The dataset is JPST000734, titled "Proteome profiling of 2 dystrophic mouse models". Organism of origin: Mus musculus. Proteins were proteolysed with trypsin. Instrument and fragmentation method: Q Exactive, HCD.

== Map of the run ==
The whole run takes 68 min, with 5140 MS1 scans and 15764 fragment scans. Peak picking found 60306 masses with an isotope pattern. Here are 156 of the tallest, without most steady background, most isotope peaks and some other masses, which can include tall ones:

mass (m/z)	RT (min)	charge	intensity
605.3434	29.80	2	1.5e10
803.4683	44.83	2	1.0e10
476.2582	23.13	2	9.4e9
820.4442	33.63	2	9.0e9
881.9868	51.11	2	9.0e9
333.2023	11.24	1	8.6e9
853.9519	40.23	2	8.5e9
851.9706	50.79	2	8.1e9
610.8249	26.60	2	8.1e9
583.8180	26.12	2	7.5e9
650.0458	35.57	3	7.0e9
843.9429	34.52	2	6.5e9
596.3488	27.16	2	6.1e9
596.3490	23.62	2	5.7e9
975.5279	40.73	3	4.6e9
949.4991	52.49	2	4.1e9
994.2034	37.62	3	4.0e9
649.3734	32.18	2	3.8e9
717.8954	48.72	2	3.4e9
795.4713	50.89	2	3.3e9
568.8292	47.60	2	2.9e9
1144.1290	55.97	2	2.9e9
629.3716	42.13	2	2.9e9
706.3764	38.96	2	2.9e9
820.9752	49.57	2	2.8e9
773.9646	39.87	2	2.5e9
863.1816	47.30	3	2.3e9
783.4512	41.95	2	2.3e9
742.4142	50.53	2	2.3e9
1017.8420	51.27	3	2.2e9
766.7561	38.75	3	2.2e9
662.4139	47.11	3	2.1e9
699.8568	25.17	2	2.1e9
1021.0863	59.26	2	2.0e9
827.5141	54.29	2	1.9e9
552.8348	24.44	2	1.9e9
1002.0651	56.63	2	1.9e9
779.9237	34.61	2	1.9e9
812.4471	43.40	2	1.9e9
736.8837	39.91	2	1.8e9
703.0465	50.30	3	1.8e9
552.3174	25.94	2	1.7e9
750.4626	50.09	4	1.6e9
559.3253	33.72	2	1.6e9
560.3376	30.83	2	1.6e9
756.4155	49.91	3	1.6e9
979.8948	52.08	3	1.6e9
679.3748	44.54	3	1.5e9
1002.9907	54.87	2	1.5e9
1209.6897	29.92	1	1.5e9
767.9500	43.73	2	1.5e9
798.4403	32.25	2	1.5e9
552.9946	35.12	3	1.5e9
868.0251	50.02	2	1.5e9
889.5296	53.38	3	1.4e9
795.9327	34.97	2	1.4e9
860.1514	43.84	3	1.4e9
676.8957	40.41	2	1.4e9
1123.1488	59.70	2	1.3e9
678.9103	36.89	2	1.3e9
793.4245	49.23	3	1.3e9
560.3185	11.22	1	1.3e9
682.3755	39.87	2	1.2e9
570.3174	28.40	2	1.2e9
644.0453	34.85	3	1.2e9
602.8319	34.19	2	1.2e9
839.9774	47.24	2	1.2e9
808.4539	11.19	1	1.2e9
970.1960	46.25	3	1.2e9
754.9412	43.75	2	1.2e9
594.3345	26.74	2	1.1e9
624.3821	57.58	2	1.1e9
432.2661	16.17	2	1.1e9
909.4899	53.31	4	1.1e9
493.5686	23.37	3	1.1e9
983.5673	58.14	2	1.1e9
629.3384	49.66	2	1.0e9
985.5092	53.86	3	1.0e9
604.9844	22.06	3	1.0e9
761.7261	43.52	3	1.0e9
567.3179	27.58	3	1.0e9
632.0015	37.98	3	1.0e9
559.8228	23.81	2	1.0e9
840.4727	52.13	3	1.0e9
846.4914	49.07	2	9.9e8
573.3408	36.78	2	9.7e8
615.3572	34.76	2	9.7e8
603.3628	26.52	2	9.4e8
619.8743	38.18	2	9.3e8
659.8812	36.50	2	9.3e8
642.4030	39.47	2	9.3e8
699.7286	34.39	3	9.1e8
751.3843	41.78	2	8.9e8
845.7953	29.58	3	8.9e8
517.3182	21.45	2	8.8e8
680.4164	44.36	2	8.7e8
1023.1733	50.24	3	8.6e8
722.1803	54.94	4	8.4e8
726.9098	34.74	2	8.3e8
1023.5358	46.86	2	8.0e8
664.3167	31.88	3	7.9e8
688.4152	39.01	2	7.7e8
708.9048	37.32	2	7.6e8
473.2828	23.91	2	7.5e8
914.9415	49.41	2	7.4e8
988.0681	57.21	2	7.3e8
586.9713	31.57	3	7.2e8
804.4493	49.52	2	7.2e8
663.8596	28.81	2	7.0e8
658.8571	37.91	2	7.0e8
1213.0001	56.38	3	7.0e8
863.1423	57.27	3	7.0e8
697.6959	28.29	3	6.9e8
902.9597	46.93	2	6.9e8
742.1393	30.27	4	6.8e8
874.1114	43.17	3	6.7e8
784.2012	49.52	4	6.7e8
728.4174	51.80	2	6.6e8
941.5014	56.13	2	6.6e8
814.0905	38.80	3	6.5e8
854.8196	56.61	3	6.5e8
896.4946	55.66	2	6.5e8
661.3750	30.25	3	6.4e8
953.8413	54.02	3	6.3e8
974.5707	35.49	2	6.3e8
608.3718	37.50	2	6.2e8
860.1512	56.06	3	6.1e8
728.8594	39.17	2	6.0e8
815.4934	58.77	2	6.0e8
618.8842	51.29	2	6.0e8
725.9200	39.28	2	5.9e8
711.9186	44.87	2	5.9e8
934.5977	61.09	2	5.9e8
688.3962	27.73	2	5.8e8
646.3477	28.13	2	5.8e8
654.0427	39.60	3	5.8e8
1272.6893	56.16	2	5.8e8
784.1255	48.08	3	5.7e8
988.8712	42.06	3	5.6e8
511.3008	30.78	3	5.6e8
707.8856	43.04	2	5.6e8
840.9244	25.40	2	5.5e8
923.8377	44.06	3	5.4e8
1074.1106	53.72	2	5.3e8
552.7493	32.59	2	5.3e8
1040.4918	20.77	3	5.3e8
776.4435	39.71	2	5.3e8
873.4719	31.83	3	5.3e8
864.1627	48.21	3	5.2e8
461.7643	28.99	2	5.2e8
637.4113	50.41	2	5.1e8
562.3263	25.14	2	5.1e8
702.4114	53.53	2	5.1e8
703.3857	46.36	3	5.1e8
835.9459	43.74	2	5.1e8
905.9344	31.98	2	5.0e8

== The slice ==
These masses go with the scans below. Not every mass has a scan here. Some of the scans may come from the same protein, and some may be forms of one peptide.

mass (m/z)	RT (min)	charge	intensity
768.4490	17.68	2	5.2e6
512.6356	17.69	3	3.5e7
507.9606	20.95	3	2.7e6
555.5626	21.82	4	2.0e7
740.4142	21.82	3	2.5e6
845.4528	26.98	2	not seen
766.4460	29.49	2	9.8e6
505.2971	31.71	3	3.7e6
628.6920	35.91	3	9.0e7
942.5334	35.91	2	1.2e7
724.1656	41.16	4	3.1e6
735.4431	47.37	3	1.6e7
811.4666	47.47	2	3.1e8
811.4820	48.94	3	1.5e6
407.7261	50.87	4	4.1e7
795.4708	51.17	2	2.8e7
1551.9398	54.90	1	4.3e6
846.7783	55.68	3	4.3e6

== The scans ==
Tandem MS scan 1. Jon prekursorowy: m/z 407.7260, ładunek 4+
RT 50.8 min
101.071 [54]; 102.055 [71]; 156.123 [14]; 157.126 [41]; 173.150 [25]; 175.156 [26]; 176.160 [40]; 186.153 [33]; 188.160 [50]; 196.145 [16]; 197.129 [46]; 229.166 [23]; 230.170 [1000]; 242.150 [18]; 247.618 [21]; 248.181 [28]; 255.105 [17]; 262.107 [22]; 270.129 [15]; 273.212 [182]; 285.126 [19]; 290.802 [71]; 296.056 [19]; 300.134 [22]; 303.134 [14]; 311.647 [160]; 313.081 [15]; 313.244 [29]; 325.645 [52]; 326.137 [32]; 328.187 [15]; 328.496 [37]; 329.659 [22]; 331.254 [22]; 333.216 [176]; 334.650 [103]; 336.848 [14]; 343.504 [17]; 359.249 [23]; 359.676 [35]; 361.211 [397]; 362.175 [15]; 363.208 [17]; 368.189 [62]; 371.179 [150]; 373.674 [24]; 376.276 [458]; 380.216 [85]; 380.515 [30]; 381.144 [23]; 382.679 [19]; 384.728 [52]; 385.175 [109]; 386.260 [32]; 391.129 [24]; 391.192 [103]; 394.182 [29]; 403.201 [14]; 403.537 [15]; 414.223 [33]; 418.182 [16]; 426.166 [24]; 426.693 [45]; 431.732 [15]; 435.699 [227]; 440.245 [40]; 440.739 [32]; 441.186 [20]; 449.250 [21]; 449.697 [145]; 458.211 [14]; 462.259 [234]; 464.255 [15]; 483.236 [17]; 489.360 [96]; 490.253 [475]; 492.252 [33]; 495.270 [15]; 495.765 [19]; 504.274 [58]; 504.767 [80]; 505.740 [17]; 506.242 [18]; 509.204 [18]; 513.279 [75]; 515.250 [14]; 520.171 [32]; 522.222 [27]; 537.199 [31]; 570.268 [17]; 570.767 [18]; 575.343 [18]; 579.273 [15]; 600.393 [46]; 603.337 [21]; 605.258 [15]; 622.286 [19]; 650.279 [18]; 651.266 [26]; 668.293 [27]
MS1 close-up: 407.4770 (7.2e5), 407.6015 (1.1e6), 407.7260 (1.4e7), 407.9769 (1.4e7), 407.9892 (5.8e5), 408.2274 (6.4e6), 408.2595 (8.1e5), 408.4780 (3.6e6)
Candidate: no peptide assigned

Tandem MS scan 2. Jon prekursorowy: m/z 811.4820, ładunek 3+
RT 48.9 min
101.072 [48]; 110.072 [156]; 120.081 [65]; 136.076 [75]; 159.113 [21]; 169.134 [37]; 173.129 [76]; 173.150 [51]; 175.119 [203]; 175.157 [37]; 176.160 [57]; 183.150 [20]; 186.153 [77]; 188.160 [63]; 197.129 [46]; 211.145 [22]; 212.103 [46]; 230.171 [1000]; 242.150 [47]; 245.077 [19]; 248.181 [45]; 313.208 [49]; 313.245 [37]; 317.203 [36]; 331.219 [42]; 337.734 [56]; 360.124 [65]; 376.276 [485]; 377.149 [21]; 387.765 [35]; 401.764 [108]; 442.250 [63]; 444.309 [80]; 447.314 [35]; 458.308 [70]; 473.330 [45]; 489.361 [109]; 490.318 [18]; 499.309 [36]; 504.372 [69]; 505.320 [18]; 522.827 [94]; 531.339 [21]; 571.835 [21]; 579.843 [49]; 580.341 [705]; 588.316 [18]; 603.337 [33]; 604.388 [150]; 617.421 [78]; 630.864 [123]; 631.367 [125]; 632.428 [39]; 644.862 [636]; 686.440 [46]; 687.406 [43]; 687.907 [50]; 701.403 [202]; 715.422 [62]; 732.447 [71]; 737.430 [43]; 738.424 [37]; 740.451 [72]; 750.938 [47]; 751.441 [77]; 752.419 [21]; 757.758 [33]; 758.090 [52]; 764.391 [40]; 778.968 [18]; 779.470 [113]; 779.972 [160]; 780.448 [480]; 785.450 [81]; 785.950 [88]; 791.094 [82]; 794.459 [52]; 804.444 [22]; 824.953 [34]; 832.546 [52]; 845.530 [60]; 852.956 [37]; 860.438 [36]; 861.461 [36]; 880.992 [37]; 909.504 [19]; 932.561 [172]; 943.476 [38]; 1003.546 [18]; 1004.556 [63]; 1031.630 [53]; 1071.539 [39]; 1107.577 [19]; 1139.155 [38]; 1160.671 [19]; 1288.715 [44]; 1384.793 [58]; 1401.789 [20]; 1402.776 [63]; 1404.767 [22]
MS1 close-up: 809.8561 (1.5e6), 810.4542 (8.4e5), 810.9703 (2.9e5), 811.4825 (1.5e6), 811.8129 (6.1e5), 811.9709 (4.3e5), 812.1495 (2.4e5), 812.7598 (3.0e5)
Candidate: (+229.16)-SK(+229.16)QLEDELVSLQK(+100.02)K(+229.16) 90%
Fragment annotation: 101.072 = Q immonium | 230.171 = intact tag | 317.203 = b1+ | 337.734 = b2++ | 376.276 = y1+ | 401.764 = b3++ | 458.308 = b4++ | 522.827 = b5++ | 580.341 = b6++ | 604.388 = y2+ | 644.862 = b7++ | 701.403 = b8++ | 715.422 = y3-NH3+ | 732.447 = y3+ | 750.938 = b9++ | 751.441 = b9++ isotope | 785.450 = b10-H2O++ | 785.950 = b10-H2O++ isotope | 794.459 = b10++ | 845.530 = y4+ | 932.561 = y5+ | 1031.630 = y6+ | 1288.715 = b7+ | 1401.789 = b8+

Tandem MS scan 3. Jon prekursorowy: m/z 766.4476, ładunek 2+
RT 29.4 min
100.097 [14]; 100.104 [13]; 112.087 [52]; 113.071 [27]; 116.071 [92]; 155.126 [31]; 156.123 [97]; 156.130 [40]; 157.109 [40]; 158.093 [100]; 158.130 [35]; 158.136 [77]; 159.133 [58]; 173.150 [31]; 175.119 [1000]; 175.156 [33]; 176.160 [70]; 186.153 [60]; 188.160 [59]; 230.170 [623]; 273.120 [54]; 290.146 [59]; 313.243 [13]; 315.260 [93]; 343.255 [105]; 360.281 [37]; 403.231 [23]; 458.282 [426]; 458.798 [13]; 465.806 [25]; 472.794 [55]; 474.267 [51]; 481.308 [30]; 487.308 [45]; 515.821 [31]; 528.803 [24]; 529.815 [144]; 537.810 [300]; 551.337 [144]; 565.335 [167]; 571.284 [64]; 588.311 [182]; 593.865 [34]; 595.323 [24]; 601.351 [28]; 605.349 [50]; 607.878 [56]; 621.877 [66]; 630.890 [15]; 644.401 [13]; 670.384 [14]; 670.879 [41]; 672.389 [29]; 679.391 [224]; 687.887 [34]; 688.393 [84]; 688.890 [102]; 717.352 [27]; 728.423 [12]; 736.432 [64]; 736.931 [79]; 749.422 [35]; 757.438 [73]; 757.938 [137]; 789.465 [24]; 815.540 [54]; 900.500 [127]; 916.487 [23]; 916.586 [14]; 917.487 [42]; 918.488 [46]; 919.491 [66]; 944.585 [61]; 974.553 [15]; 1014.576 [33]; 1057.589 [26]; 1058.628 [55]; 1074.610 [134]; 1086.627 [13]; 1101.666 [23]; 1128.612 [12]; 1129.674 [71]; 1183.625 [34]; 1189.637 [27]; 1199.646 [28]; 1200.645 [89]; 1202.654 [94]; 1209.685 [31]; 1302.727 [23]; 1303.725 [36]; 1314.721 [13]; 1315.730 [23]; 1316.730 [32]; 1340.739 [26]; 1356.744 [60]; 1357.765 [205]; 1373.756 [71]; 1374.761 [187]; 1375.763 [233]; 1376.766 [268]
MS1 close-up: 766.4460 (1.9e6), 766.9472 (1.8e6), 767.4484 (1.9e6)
Candidate: (+229.16)-LDK(+229.16)ENAIDR 50%; alternatively (+229.16)-LDK(+229.16)ENALDR 50%
Fragment annotation (best match): 112.087 = R-NH3 immonium | 157.109 = y1-H2O+ | 158.093 = y1-NH3+ | 175.119 = y1+ | 230.170 = intact tag | 273.120 = y2-NH3+ | 290.146 = y2+ | 315.260 = a1+ | 343.255 = b1+ | 403.231 = y3+ | 458.282 = b2+ | 472.794 = b4++ | 474.267 = y4+ | 487.308 = internal K(+229.16)E | 528.803 = y7-H2O++ | 529.815 = b5++ | 537.810 = y7++ | 565.335 = b6++ | 571.284 = y5-NH3+ | 588.311 = y5+ | 595.323 = y8++ | 601.351 = internal K(+229.16)EN | 621.877 = b7++ | 670.384 = b8-H2O++ | 670.879 = b8-NH3++ | 672.389 = internal K(+229.16)ENA | 679.391 = b8++ | 717.352 = y6+ | 757.438 = precursor-H2O++ | 757.938 = precursor-NH3++ | 815.540 = b3+ | 916.586 = a4+ | 944.585 = b4+ | 1057.589 = y7-NH3+ | 1058.628 = b5+ | 1074.610 = y7+ | 1189.637 = y8+ | 1340.739 = b8-NH3+ | 1357.765 = b8+

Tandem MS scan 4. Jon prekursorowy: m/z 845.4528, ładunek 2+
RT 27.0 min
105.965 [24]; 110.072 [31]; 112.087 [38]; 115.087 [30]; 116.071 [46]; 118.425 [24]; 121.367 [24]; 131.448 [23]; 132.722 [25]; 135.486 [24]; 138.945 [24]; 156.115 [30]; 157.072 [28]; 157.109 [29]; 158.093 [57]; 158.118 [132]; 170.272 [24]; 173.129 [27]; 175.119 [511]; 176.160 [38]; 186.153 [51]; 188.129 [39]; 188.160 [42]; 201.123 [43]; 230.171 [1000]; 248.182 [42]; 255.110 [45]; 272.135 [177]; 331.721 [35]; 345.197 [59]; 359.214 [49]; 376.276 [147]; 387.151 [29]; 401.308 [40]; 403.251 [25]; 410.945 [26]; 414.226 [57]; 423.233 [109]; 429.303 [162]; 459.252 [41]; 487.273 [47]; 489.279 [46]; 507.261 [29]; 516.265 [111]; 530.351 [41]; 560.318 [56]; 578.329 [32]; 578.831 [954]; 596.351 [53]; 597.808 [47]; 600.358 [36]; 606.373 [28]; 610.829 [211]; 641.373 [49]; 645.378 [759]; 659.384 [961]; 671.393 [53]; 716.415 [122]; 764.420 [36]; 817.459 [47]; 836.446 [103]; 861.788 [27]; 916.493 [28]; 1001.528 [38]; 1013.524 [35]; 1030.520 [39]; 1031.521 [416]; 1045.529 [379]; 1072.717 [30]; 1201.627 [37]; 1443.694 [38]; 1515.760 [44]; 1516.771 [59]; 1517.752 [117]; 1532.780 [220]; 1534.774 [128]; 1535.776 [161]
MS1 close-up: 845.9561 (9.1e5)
Candidate: (+229.16)-KATDAEADVASLNR 80%; alternatively K(+229.16)ATDAEADVASLNR 15%
Fragment annotation (best match): 112.087 = R-NH3 immonium | 157.109 = y1-H2O+ | 158.093 = y1-NH3+ | 173.129 = internal SL-CO | 175.119 = y1+ | 201.123 = internal SL | 230.171 = intact tag | 272.135 = y2-NH3+ | 387.151 = internal DAEA | 401.308 = a2+ | 414.226 = y8-H2O++ | 423.233 = y8++ | 429.303 = b2+ | 489.279 = y4+ | 507.261 = b8-H2O++ | 516.265 = b8++ | 530.351 = b3+ | 560.318 = y5+ | 641.373 = y6-H2O+ | 645.378 = b4+ | 659.384 = y6+ | 716.415 = b5+ | 836.446 = precursor-H2O++ | 916.493 = b7+ | 1031.521 = b8+ | 1045.529 = y10+ | 1201.627 = b10+

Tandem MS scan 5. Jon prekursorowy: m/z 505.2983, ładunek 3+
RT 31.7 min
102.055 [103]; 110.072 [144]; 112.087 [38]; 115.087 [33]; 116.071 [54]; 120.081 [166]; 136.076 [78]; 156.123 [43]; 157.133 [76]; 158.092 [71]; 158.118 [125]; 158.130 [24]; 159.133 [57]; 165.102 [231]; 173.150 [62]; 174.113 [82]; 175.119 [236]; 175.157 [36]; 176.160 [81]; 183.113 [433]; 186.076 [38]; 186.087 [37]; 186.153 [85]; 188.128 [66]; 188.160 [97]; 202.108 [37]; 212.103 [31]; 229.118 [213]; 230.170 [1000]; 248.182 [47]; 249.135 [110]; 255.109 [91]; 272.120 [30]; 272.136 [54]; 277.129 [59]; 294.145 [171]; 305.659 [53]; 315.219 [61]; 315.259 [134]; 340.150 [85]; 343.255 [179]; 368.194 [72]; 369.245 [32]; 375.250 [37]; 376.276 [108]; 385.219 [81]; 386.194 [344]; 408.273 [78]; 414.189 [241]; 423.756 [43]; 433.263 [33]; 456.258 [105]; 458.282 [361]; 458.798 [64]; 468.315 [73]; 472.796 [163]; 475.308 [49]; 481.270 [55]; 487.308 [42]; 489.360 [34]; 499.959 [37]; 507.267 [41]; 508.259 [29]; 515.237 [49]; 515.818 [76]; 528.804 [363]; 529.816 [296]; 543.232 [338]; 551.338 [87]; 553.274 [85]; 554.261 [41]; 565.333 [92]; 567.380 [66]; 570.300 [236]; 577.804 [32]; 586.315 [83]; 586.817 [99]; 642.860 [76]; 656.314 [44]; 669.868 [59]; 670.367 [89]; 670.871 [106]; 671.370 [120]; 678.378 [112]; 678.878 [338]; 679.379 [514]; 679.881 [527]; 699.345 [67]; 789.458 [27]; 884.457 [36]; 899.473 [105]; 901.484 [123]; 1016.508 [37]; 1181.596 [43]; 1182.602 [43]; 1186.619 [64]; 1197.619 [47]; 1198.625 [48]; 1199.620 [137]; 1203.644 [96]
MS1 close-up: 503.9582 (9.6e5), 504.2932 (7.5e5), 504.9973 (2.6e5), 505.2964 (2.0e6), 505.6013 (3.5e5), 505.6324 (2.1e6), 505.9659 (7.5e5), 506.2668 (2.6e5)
Candidate: (+229.16)-LDK(+229.16)ENAID(-18.01)R 45%; alternatively (+229.16)-LDK(+229.16)ENALD(-18.01)R 45%
Fragment annotation (best match): 102.055 = E immonium | 112.087 = R-NH3 immonium | 158.092 = y1-NH3+ | 175.119 = y1+ | 230.170 = intact tag | 255.109 = y2-NH3+ | 272.136 = y2+ | 315.259 = a1+ | 343.255 = b1+ | 368.194 = y3-NH3+ | 385.219 = y3+ | 408.273 = b3++ | 456.258 = y4+ | 458.282 = b2+ | 472.796 = b4++ | 528.804 = y7++ | 529.816 = b5++ | 553.274 = y5-NH3+ | 565.333 = b6++ | 570.300 = y5+ | 577.804 = y8-NH3++ | 586.315 = y8++ | 586.817 = y8++ isotope | 699.345 = y6+

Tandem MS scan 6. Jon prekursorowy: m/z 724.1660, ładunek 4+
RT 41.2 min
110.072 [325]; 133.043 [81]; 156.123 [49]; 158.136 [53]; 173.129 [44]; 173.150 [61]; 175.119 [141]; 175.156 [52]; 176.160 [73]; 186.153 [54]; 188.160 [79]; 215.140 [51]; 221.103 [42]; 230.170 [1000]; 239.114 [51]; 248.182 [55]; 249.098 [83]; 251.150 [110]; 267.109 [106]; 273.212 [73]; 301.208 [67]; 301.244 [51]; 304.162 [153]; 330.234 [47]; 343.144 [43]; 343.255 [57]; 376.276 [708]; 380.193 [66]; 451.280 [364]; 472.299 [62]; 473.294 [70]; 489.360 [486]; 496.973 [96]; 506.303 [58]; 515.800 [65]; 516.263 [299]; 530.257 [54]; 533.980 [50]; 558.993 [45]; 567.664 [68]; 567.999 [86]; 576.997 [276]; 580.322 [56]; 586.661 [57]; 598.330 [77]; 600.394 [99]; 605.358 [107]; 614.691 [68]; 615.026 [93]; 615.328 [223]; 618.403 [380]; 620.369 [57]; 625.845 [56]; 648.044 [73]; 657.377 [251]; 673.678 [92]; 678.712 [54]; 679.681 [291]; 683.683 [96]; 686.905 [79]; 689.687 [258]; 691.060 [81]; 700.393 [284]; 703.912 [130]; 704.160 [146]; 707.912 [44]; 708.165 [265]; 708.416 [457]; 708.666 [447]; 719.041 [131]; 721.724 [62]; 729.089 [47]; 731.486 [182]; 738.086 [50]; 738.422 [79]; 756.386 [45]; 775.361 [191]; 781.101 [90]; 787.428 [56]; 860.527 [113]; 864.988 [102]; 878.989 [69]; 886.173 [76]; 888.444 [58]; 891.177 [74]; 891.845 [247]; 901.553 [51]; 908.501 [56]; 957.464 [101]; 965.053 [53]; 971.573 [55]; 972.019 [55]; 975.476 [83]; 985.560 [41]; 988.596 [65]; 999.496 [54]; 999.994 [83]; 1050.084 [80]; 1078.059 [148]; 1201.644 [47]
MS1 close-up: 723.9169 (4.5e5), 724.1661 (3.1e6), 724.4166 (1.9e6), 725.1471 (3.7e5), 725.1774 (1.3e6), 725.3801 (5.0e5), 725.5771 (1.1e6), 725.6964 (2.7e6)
Candidate: (+229.16)-AQK(+229.16)DEEK(+229.16)M(+15.99)EIQEIQ(+0.98)LK(+229.16) 99%
Fragment annotation: 230.170 = intact tag | 273.212 = a1+ | 301.208 = b1+ | 376.276 = y1+ | 451.280 = b4++ | 489.360 = y2+ | 506.303 = b7+++ | 515.800 = b5++ | 580.322 = b6++ | 598.330 = b9+++ | 600.394 = y3-H2O+ | 618.403 = y3+ | 678.712 = b11+++ | 708.165 = precursor-CH4SO++++ | 708.416 = precursor-CH4SO++++ isotope | 708.666 = precursor-CH4SO++++ 2nd isotope | 721.724 = b12+++ | 731.486 = y4+ | 860.527 = y5+ | 901.553 = b4+ | 988.596 = y6+

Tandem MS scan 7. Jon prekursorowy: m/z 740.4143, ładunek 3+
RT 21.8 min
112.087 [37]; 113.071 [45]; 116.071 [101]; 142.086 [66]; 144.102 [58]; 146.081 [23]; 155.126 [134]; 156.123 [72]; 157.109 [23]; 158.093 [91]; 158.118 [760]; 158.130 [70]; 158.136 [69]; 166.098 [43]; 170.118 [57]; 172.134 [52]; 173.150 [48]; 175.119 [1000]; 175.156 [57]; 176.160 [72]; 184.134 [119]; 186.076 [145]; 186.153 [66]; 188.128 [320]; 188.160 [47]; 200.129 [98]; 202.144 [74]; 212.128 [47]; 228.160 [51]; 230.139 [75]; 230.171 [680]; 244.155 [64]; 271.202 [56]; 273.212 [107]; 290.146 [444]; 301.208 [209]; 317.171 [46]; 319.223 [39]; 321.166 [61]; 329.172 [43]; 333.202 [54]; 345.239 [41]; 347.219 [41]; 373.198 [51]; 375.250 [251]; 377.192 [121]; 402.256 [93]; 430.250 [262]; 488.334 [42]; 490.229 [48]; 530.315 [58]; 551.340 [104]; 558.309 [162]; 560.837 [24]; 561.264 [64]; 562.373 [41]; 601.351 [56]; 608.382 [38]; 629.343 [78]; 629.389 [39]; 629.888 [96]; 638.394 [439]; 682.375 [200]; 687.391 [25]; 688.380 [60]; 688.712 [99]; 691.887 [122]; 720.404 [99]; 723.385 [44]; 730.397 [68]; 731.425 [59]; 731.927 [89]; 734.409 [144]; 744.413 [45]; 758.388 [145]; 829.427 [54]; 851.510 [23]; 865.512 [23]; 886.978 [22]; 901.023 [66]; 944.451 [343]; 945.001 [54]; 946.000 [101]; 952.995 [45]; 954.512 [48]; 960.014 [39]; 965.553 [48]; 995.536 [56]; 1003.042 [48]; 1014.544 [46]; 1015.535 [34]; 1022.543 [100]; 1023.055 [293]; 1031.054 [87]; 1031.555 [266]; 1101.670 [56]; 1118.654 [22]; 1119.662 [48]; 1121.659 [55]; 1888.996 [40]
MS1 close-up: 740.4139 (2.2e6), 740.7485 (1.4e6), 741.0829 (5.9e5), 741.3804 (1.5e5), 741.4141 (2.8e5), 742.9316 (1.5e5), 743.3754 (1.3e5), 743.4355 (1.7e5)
Candidate: (+229.16)-AEQAEADK(+229.16)K(+229.16)AAEDR 99%
Fragment annotation: 112.087 = R-NH3 immonium | 157.109 = y1-H2O+ | 158.093 = y1-NH3+ | 175.119 = y1+ | 230.171 = intact tag | 273.212 = a1+ | 290.146 = y2+ | 301.208 = b1+ | 402.256 = a2+ | 430.250 = b2+ | 490.229 = y4+ | 530.315 = a3+ | 558.309 = b3+ | 561.264 = y5+ | 601.351 = a4+ | 629.343 = b4+ | 629.389 = y7-H2O++ | 638.394 = y7++ | 687.391 = y8-NH3++ | 730.397 = a5+ | 731.425 = y9++ | 731.927 = y9++ isotope | 734.409 = precursor-H2O+++ | 758.388 = b5+ | 829.427 = b6+ | 865.512 = b10++ | 886.978 = y12-NH3++ | 901.023 = b11++ | 944.451 = b7+ | 960.014 = y13++ | 965.553 = b12++ | 1014.544 = b13-NH3++ | 1023.055 = b13++

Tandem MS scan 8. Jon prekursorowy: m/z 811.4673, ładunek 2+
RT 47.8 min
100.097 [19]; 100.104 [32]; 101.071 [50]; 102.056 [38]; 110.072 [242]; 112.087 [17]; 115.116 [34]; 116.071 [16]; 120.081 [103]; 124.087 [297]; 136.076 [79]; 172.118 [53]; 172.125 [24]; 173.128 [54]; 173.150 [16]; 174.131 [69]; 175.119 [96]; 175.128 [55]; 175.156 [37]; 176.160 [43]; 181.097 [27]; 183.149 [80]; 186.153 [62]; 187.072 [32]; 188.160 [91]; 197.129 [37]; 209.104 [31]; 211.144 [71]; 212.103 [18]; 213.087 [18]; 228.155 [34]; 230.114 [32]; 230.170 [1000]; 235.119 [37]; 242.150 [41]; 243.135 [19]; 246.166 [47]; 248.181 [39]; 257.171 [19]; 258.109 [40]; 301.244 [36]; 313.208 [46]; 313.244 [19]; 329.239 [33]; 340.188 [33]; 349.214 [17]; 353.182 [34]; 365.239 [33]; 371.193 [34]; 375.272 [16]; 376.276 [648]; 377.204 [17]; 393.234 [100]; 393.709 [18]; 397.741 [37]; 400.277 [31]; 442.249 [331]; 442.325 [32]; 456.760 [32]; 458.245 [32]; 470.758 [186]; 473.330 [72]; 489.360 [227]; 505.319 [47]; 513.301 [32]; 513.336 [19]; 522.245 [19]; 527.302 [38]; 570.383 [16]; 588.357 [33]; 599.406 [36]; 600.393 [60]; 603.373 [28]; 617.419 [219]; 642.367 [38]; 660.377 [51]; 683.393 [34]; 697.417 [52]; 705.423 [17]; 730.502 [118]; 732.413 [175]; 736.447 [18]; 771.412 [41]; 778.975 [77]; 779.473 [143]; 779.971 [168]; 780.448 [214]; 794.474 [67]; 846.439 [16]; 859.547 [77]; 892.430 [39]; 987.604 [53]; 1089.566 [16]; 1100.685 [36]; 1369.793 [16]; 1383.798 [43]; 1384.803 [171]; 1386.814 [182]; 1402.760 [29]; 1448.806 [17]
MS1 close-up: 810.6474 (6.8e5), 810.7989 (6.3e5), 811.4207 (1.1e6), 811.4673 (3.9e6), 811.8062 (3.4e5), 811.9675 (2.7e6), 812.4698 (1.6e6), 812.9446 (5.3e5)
Candidate: (+229.16)-M(+31.99)ELQEIQLK(+229.16) 45%; alternatively (+229.16)-M(+31.99)EIQEIQLK(+229.16) 45%
Fragment annotation (best match): 101.071 = Q immonium | 102.056 = E immonium | 230.170 = intact tag | 376.276 = y1+ | 489.360 = y2+ | 522.245 = b2+ | 599.406 = y3-H2O+ | 600.393 = y3-NH3+ | 617.419 = y3+ | 730.502 = y4+ | 859.547 = y5+ | 892.430 = b5+ | 987.604 = y6+ | 1100.685 = y7+

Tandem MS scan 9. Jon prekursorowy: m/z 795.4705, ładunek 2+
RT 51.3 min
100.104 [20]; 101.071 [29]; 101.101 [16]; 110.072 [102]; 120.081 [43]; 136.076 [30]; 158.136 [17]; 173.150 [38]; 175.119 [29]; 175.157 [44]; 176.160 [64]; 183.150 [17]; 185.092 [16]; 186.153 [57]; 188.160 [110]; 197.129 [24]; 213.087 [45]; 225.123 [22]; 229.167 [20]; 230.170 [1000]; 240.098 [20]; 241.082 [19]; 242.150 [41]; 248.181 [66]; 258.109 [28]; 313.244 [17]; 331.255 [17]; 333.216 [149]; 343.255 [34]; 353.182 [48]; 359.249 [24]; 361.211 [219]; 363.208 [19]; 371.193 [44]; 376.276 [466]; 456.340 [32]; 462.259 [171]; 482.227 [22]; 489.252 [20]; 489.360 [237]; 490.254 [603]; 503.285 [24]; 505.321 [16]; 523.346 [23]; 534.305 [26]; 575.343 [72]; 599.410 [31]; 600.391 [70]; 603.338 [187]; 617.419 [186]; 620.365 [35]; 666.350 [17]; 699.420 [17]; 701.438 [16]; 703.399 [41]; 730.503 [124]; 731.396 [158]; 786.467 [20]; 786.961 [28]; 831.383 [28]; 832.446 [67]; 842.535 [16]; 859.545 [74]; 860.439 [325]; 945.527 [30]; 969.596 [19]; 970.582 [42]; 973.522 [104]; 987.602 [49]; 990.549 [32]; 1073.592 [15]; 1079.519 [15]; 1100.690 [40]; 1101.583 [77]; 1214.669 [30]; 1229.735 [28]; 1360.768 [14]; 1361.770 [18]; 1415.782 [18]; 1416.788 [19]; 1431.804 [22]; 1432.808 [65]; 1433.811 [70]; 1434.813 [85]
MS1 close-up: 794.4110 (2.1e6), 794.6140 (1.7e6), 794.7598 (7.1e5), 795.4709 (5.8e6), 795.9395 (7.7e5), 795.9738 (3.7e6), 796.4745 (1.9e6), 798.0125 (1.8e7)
Candidate: (+229.16)-MELQEIQLK(+229.16) 50%; alternatively (+229.16)-MEIQEIQLK(+229.16) 50%
Fragment annotation (best match): 101.071 = Q immonium | 230.170 = intact tag | 240.098 = internal QE-H2O | 242.150 = internal LQ | 258.109 = internal QE | 333.216 = a1+ | 353.182 = internal ELQ-H2O | 359.249 = y1-NH3+ | 361.211 = b1+ | 371.193 = internal ELQ | 376.276 = y1+ | 462.259 = a2+ | 489.360 = y2+ | 490.254 = b2+ | 575.343 = a3+ | 599.410 = y3-H2O+ | 600.391 = y3-NH3+ | 603.338 = b3+ | 617.419 = y3+ | 703.399 = a4+ | 730.503 = y4+ | 731.396 = b4+ | 786.467 = precursor-H2O++ | 786.961 = precursor-NH3++ | 832.446 = a5+ | 859.545 = y5+ | 860.439 = b5+ | 945.527 = a6+ | 969.596 = y6-H2O+ | 970.582 = y6-NH3+ | 973.522 = b6+ | 987.602 = y6+ | 1073.592 = a7+ | 1100.690 = y7+ | 1101.583 = b7+ | 1214.669 = b8+ | 1229.735 = y8+

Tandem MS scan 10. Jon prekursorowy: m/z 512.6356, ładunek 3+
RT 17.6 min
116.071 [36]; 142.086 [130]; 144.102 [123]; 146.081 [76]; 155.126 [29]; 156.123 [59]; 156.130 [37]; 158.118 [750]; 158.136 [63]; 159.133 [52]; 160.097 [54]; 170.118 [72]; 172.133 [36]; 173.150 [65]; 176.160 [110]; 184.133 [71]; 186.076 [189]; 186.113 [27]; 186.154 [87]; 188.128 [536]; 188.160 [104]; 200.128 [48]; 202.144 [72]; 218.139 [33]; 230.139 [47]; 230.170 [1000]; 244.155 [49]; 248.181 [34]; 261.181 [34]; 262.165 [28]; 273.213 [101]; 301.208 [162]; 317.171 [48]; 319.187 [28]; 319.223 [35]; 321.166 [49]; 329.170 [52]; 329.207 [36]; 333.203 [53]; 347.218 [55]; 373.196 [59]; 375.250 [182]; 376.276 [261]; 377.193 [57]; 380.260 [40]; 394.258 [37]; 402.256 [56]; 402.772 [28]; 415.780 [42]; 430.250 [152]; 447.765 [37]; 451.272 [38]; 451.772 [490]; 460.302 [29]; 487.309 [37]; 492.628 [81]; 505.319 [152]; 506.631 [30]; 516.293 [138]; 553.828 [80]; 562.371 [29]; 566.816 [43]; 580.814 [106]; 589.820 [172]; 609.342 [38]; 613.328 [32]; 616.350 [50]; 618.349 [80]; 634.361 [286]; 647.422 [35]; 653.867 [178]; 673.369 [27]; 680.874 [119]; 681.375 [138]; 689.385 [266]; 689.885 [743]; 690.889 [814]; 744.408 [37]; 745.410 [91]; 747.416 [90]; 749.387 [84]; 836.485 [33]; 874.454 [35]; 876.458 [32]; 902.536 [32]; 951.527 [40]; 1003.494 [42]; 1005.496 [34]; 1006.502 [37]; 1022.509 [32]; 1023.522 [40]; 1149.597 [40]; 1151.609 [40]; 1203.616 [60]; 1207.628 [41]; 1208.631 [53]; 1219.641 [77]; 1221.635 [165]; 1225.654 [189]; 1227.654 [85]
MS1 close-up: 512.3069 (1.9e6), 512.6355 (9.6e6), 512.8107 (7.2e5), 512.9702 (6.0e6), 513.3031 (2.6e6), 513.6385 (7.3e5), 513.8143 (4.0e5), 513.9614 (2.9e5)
Candidate: (+229.16)-AQ(+0.98)K(+229.16)DEEK(+229.16) 99%
Fragment annotation: 230.170 = intact tag | 244.155 = y2-H2O++ | 273.213 = a1+ | 301.208 = b1+ | 376.276 = y1+ | 394.258 = b3++ | 402.256 = a2+ | 430.250 = b2+ | 451.772 = b4++ | 487.309 = y2-H2O+ | 505.319 = y2+ | 506.631 = precursor-H2O+++ | 516.293 = b5++ | 553.828 = y5++ | 580.814 = b6++ | 609.342 = y6-H2O++ | 616.350 = y3-H2O+ | 618.349 = y6++ | 634.361 = y3+ | 749.387 = y4+ | 902.536 = b4+

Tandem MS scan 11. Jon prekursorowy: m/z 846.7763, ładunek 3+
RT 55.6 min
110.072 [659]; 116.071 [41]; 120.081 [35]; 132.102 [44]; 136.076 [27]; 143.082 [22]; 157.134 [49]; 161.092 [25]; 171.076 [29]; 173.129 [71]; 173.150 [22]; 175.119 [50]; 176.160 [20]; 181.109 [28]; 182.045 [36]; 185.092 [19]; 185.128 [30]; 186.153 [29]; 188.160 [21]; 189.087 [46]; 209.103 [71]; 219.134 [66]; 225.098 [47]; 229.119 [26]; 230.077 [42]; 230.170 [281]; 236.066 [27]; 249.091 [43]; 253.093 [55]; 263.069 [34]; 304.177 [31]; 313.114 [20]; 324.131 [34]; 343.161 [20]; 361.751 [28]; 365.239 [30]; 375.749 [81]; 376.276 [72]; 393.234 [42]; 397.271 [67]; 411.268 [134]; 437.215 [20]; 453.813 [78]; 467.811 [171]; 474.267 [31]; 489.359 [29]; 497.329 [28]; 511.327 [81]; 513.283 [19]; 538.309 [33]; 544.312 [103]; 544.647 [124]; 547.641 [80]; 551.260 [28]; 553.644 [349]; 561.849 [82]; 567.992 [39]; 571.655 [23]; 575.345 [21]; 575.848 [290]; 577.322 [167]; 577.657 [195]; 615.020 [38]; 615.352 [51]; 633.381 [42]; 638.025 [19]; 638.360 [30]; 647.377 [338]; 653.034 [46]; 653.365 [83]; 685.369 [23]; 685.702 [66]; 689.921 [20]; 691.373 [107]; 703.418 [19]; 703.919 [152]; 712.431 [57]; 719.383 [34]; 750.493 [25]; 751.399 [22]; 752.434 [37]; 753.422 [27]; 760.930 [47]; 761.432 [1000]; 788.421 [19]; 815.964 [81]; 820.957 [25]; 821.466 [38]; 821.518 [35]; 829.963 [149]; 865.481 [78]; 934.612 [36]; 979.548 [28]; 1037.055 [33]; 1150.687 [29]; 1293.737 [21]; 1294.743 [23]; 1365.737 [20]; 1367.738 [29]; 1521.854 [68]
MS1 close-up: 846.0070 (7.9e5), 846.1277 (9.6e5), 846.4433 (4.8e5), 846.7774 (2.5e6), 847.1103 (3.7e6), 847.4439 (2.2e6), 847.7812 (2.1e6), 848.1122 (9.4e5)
Candidate: (+229.16)-YK(+229.16)AISEE(+14.02)LDHALNDM(+15.99)TSI 90%
Fragment annotation: 110.072 = H immonium | 132.102 = y1+ | 136.076 = Y immonium | 157.134 = internal AI-CO | 161.092 = internal TS-CO | 171.076 = internal TS-H2O | 181.109 = internal HA-CO | 185.128 = internal AI | 189.087 = internal TS | 209.103 = internal HA | 219.134 = y2+ | 225.098 = internal DH-CO | 229.119 = internal LD | 230.077 = internal ND | 230.170 = intact tag | 249.091 = internal M(+15.99)T | 253.093 = internal DH | 263.069 = internal DM(+15.99) | 324.131 = internal DHA | 343.161 = internal LND | 365.239 = a1+ | 375.749 = b2++ | 393.234 = b1+ | 411.268 = b3++ | 437.215 = internal LDHA | 467.811 = b4++ | 511.327 = b5++ | 575.848 = b6++ | 647.377 = b7++ | 703.919 = b8++ | 750.493 = b2+ | 752.434 = b9-H2O++ | 761.432 = b9++ | 820.957 = b10-H2O++ | 821.466 = b10-H2O++ isotope | 829.963 = b10++ | 865.481 = b11++ | 934.612 = b4+ | 1150.687 = b6+ | 1293.737 = b7+ | 1294.743 = b7+ isotope | 1521.854 = b9+

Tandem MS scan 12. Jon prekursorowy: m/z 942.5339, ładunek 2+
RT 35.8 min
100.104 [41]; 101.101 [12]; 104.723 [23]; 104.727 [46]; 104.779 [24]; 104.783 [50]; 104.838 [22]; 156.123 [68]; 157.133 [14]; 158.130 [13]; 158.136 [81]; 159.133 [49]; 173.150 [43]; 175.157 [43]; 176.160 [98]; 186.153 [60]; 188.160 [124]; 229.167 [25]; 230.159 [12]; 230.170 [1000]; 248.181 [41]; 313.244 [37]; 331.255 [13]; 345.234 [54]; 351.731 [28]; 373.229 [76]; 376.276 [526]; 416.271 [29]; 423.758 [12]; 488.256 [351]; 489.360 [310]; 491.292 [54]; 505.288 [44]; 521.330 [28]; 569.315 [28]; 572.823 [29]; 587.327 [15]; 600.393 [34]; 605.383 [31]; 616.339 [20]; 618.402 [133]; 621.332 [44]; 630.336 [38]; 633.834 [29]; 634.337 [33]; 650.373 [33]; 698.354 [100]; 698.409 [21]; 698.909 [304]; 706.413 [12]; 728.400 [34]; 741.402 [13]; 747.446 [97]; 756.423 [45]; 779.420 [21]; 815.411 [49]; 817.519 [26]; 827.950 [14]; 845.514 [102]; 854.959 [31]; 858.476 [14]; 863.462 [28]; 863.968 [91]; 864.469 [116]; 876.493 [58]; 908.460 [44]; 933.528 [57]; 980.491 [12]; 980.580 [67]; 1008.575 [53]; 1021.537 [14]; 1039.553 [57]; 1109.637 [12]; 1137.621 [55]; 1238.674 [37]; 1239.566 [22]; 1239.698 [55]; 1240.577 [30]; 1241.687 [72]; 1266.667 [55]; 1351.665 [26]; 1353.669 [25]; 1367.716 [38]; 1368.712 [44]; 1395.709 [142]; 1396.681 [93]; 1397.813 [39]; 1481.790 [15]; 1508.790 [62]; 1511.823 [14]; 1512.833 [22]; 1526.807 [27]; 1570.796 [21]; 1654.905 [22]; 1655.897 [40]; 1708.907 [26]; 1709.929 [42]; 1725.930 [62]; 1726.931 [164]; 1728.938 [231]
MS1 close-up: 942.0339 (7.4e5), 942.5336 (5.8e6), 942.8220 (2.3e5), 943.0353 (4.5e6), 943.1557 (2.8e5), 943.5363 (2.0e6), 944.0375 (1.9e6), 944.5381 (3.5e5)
Candidate: (+229.16)-E(+14.02)DK(+229.16)YEEEIK(+229.16) 90%
Fragment annotation: 230.170 = intact tag | 345.234 = a1+ | 373.229 = b1+ | 376.276 = y1+ | 488.256 = b2+ | 489.360 = y2+ | 521.330 = internal K(+229.16)Y | 569.315 = b5++ | 600.393 = y3-H2O+ | 618.402 = y3+ | 633.834 = b6++ | 634.337 = b6++ isotope | 650.373 = internal K(+229.16)YE | 698.354 = b7++ | 698.909 = y7++ | 747.446 = y4+ | 756.423 = y8++ | 779.420 = internal K(+229.16)YEE | 817.519 = a3+ | 845.514 = b3+ | 858.476 = y5-H2O+ | 876.493 = y5+ | 933.528 = precursor-H2O++ | 980.580 = a4+ | 1008.575 = b4+ | 1021.537 = y6-H2O+ | 1039.553 = y6+ | 1137.621 = b5+ | 1238.674 = a6+ | 1266.667 = b6+ | 1367.716 = a7+ | 1368.712 = a7+ isotope | 1395.709 = b7+ | 1508.790 = b8+

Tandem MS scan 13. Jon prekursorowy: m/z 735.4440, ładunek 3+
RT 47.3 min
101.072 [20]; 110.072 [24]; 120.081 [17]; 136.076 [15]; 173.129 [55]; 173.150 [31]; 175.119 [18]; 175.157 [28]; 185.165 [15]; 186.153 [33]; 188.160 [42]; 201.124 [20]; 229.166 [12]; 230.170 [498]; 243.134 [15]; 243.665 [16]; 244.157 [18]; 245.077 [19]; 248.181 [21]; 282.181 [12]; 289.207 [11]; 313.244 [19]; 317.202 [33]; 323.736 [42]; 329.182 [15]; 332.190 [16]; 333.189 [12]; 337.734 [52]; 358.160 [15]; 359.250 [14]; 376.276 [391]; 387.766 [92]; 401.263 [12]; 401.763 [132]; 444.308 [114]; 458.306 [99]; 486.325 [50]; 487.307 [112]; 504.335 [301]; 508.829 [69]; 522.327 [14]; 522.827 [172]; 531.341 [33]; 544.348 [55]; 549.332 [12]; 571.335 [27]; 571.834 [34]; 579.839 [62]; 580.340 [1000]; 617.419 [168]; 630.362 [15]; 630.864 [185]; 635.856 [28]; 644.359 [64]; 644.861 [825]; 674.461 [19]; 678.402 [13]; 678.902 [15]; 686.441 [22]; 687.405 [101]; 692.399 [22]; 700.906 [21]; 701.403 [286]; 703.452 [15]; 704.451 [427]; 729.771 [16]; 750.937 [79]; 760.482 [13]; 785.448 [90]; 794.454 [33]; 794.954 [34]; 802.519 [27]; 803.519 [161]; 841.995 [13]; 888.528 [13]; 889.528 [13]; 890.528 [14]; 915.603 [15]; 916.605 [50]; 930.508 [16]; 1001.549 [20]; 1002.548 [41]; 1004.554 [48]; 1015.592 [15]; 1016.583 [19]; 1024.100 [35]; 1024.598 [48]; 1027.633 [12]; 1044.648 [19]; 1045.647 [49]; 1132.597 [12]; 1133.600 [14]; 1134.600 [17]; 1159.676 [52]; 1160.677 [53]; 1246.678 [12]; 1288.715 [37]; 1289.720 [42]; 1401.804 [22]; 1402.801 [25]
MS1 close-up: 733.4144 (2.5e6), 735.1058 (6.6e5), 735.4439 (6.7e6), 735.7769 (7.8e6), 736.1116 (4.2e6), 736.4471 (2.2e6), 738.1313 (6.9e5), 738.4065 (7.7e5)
Compared with scan 2, the neutral mass is about 228.11 Da lighter. Recurring here: scan 2's b6++, b7+, b7++, b8+, b8++, b9++, b10++ and y1+. Moved by the same mass: that scan's y3+ to 504.335 (y2+ here), y4+ to 617.419 (y3+ here), y5+ to 704.451 (y4+ here), y6+ to 803.519 (y5+ here).
Candidate: (+229.16)-SK(+229.16)QLEDELVSLQK(+229.16) 99%
Fragment annotation: 101.072 = Q immonium | 173.129 = internal SL-CO | 201.124 = internal SL | 230.170 = intact tag | 243.134 = internal LE | 244.157 = y2-NH3++ | 245.077 = internal ED | 289.207 = a1+ | 317.202 = b1+ | 329.182 = internal SLQ | 337.734 = b2++ | 358.160 = internal LED | 359.250 = y1-NH3+ | 376.276 = y1+ | 401.763 = b3++ | 458.306 = b4++ | 486.325 = y2-H2O+ | 487.307 = y2-NH3+ | 504.335 = y2+ | 522.827 = b5++ | 571.335 = b6-H2O++ | 571.834 = b6-H2O++ isotope | 580.340 = b6++ | 617.419 = y3+ | 635.856 = b7-H2O++ | 644.861 = b7++ | 674.461 = b2+ | 686.441 = y4-H2O+ | 692.399 = b8-H2O++ | 701.403 = b8++ | 704.451 = y4+ | 729.771 = precursor-NH3+++ | 750.937 = b9++ | 785.448 = b10-H2O++ | 794.454 = b10++ | 794.954 = b10++ isotope | 802.519 = b3+ | 803.519 = y5+ | 841.995 = b11-H2O++ | 915.603 = b4+ | 916.605 = y6+ | 1044.648 = b5+ | 1045.647 = y7+ | 1159.676 = b6+ | 1160.677 = y8+ | 1288.715 = b7+ | 1289.720 = y9+ | 1401.804 = b8+ | 1402.801 = y10+

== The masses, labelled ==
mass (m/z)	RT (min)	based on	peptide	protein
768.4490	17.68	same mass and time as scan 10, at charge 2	(+229.16)-AQ(+0.98)K(+229.16)DEEK(+229.16)	Tpm1
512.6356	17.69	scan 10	(+229.16)-AQ(+0.98)K(+229.16)DEEK(+229.16)	Tpm1
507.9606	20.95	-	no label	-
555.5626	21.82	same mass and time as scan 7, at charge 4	(+229.16)-AEQAEADK(+229.16)K(+229.16)AAEDR	Tpm1
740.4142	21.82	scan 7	(+229.16)-AEQAEADK(+229.16)K(+229.16)AAEDR	Tpm1
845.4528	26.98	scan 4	(+229.16)-KATDAEADVASLNR (site uncertain)	Tpm1 (or a close relative)
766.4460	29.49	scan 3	(+229.16)-LDK(+229.16)ENAIDR (I or L uncertain)	Tpm1 (or a close relative)
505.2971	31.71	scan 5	(+229.16)-LDK(+229.16)ENAID(-18.01)R (I or L uncertain)	Tpm1 (or a close relative)
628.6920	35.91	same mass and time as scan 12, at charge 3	(+229.16)-E(+14.02)DK(+229.16)YEEEIK(+229.16)	Tpm1 (or a close relative)
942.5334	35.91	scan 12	(+229.16)-E(+14.02)DK(+229.16)YEEEIK(+229.16)	Tpm1 (or a close relative)
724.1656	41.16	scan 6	(+229.16)-AQK(+229.16)DEEK(+229.16)M(+15.99)EIQEIQ(+0.98)LK(+229.16)	Tpm1
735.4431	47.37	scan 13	(+229.16)-SK(+229.16)QLEDELVSLQK(+229.16)	Tpm1
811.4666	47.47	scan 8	(+229.16)-M(+31.99)ELQEIQLK(+229.16) (I or L uncertain)	Tpm1 (or a close relative)
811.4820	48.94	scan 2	(+229.16)-SK(+229.16)QLEDELVSLQK(+100.02)K(+229.16)	Tpm1
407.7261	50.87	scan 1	no label	-
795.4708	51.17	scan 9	(+229.16)-MELQEIQLK(+229.16) (I or L uncertain)	Tpm1 (or a close relative)
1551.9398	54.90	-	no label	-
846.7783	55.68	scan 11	(+229.16)-YK(+229.16)AISEE(+14.02)LDHALNDM(+15.99)TSI	Tpm1

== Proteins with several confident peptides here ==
- Scans 2, 3, 4, 5, 6, 7, 8, 9, 10, 11, 12 and 13: 10 peptides of Tropomyosin alpha-1 chain (Tpm1, P58771). These scans cover residues 13-49, 77-90, 134-149, 218-226 and 267-284 of its 284 residues. 4 of the peptides could also come from a close relative.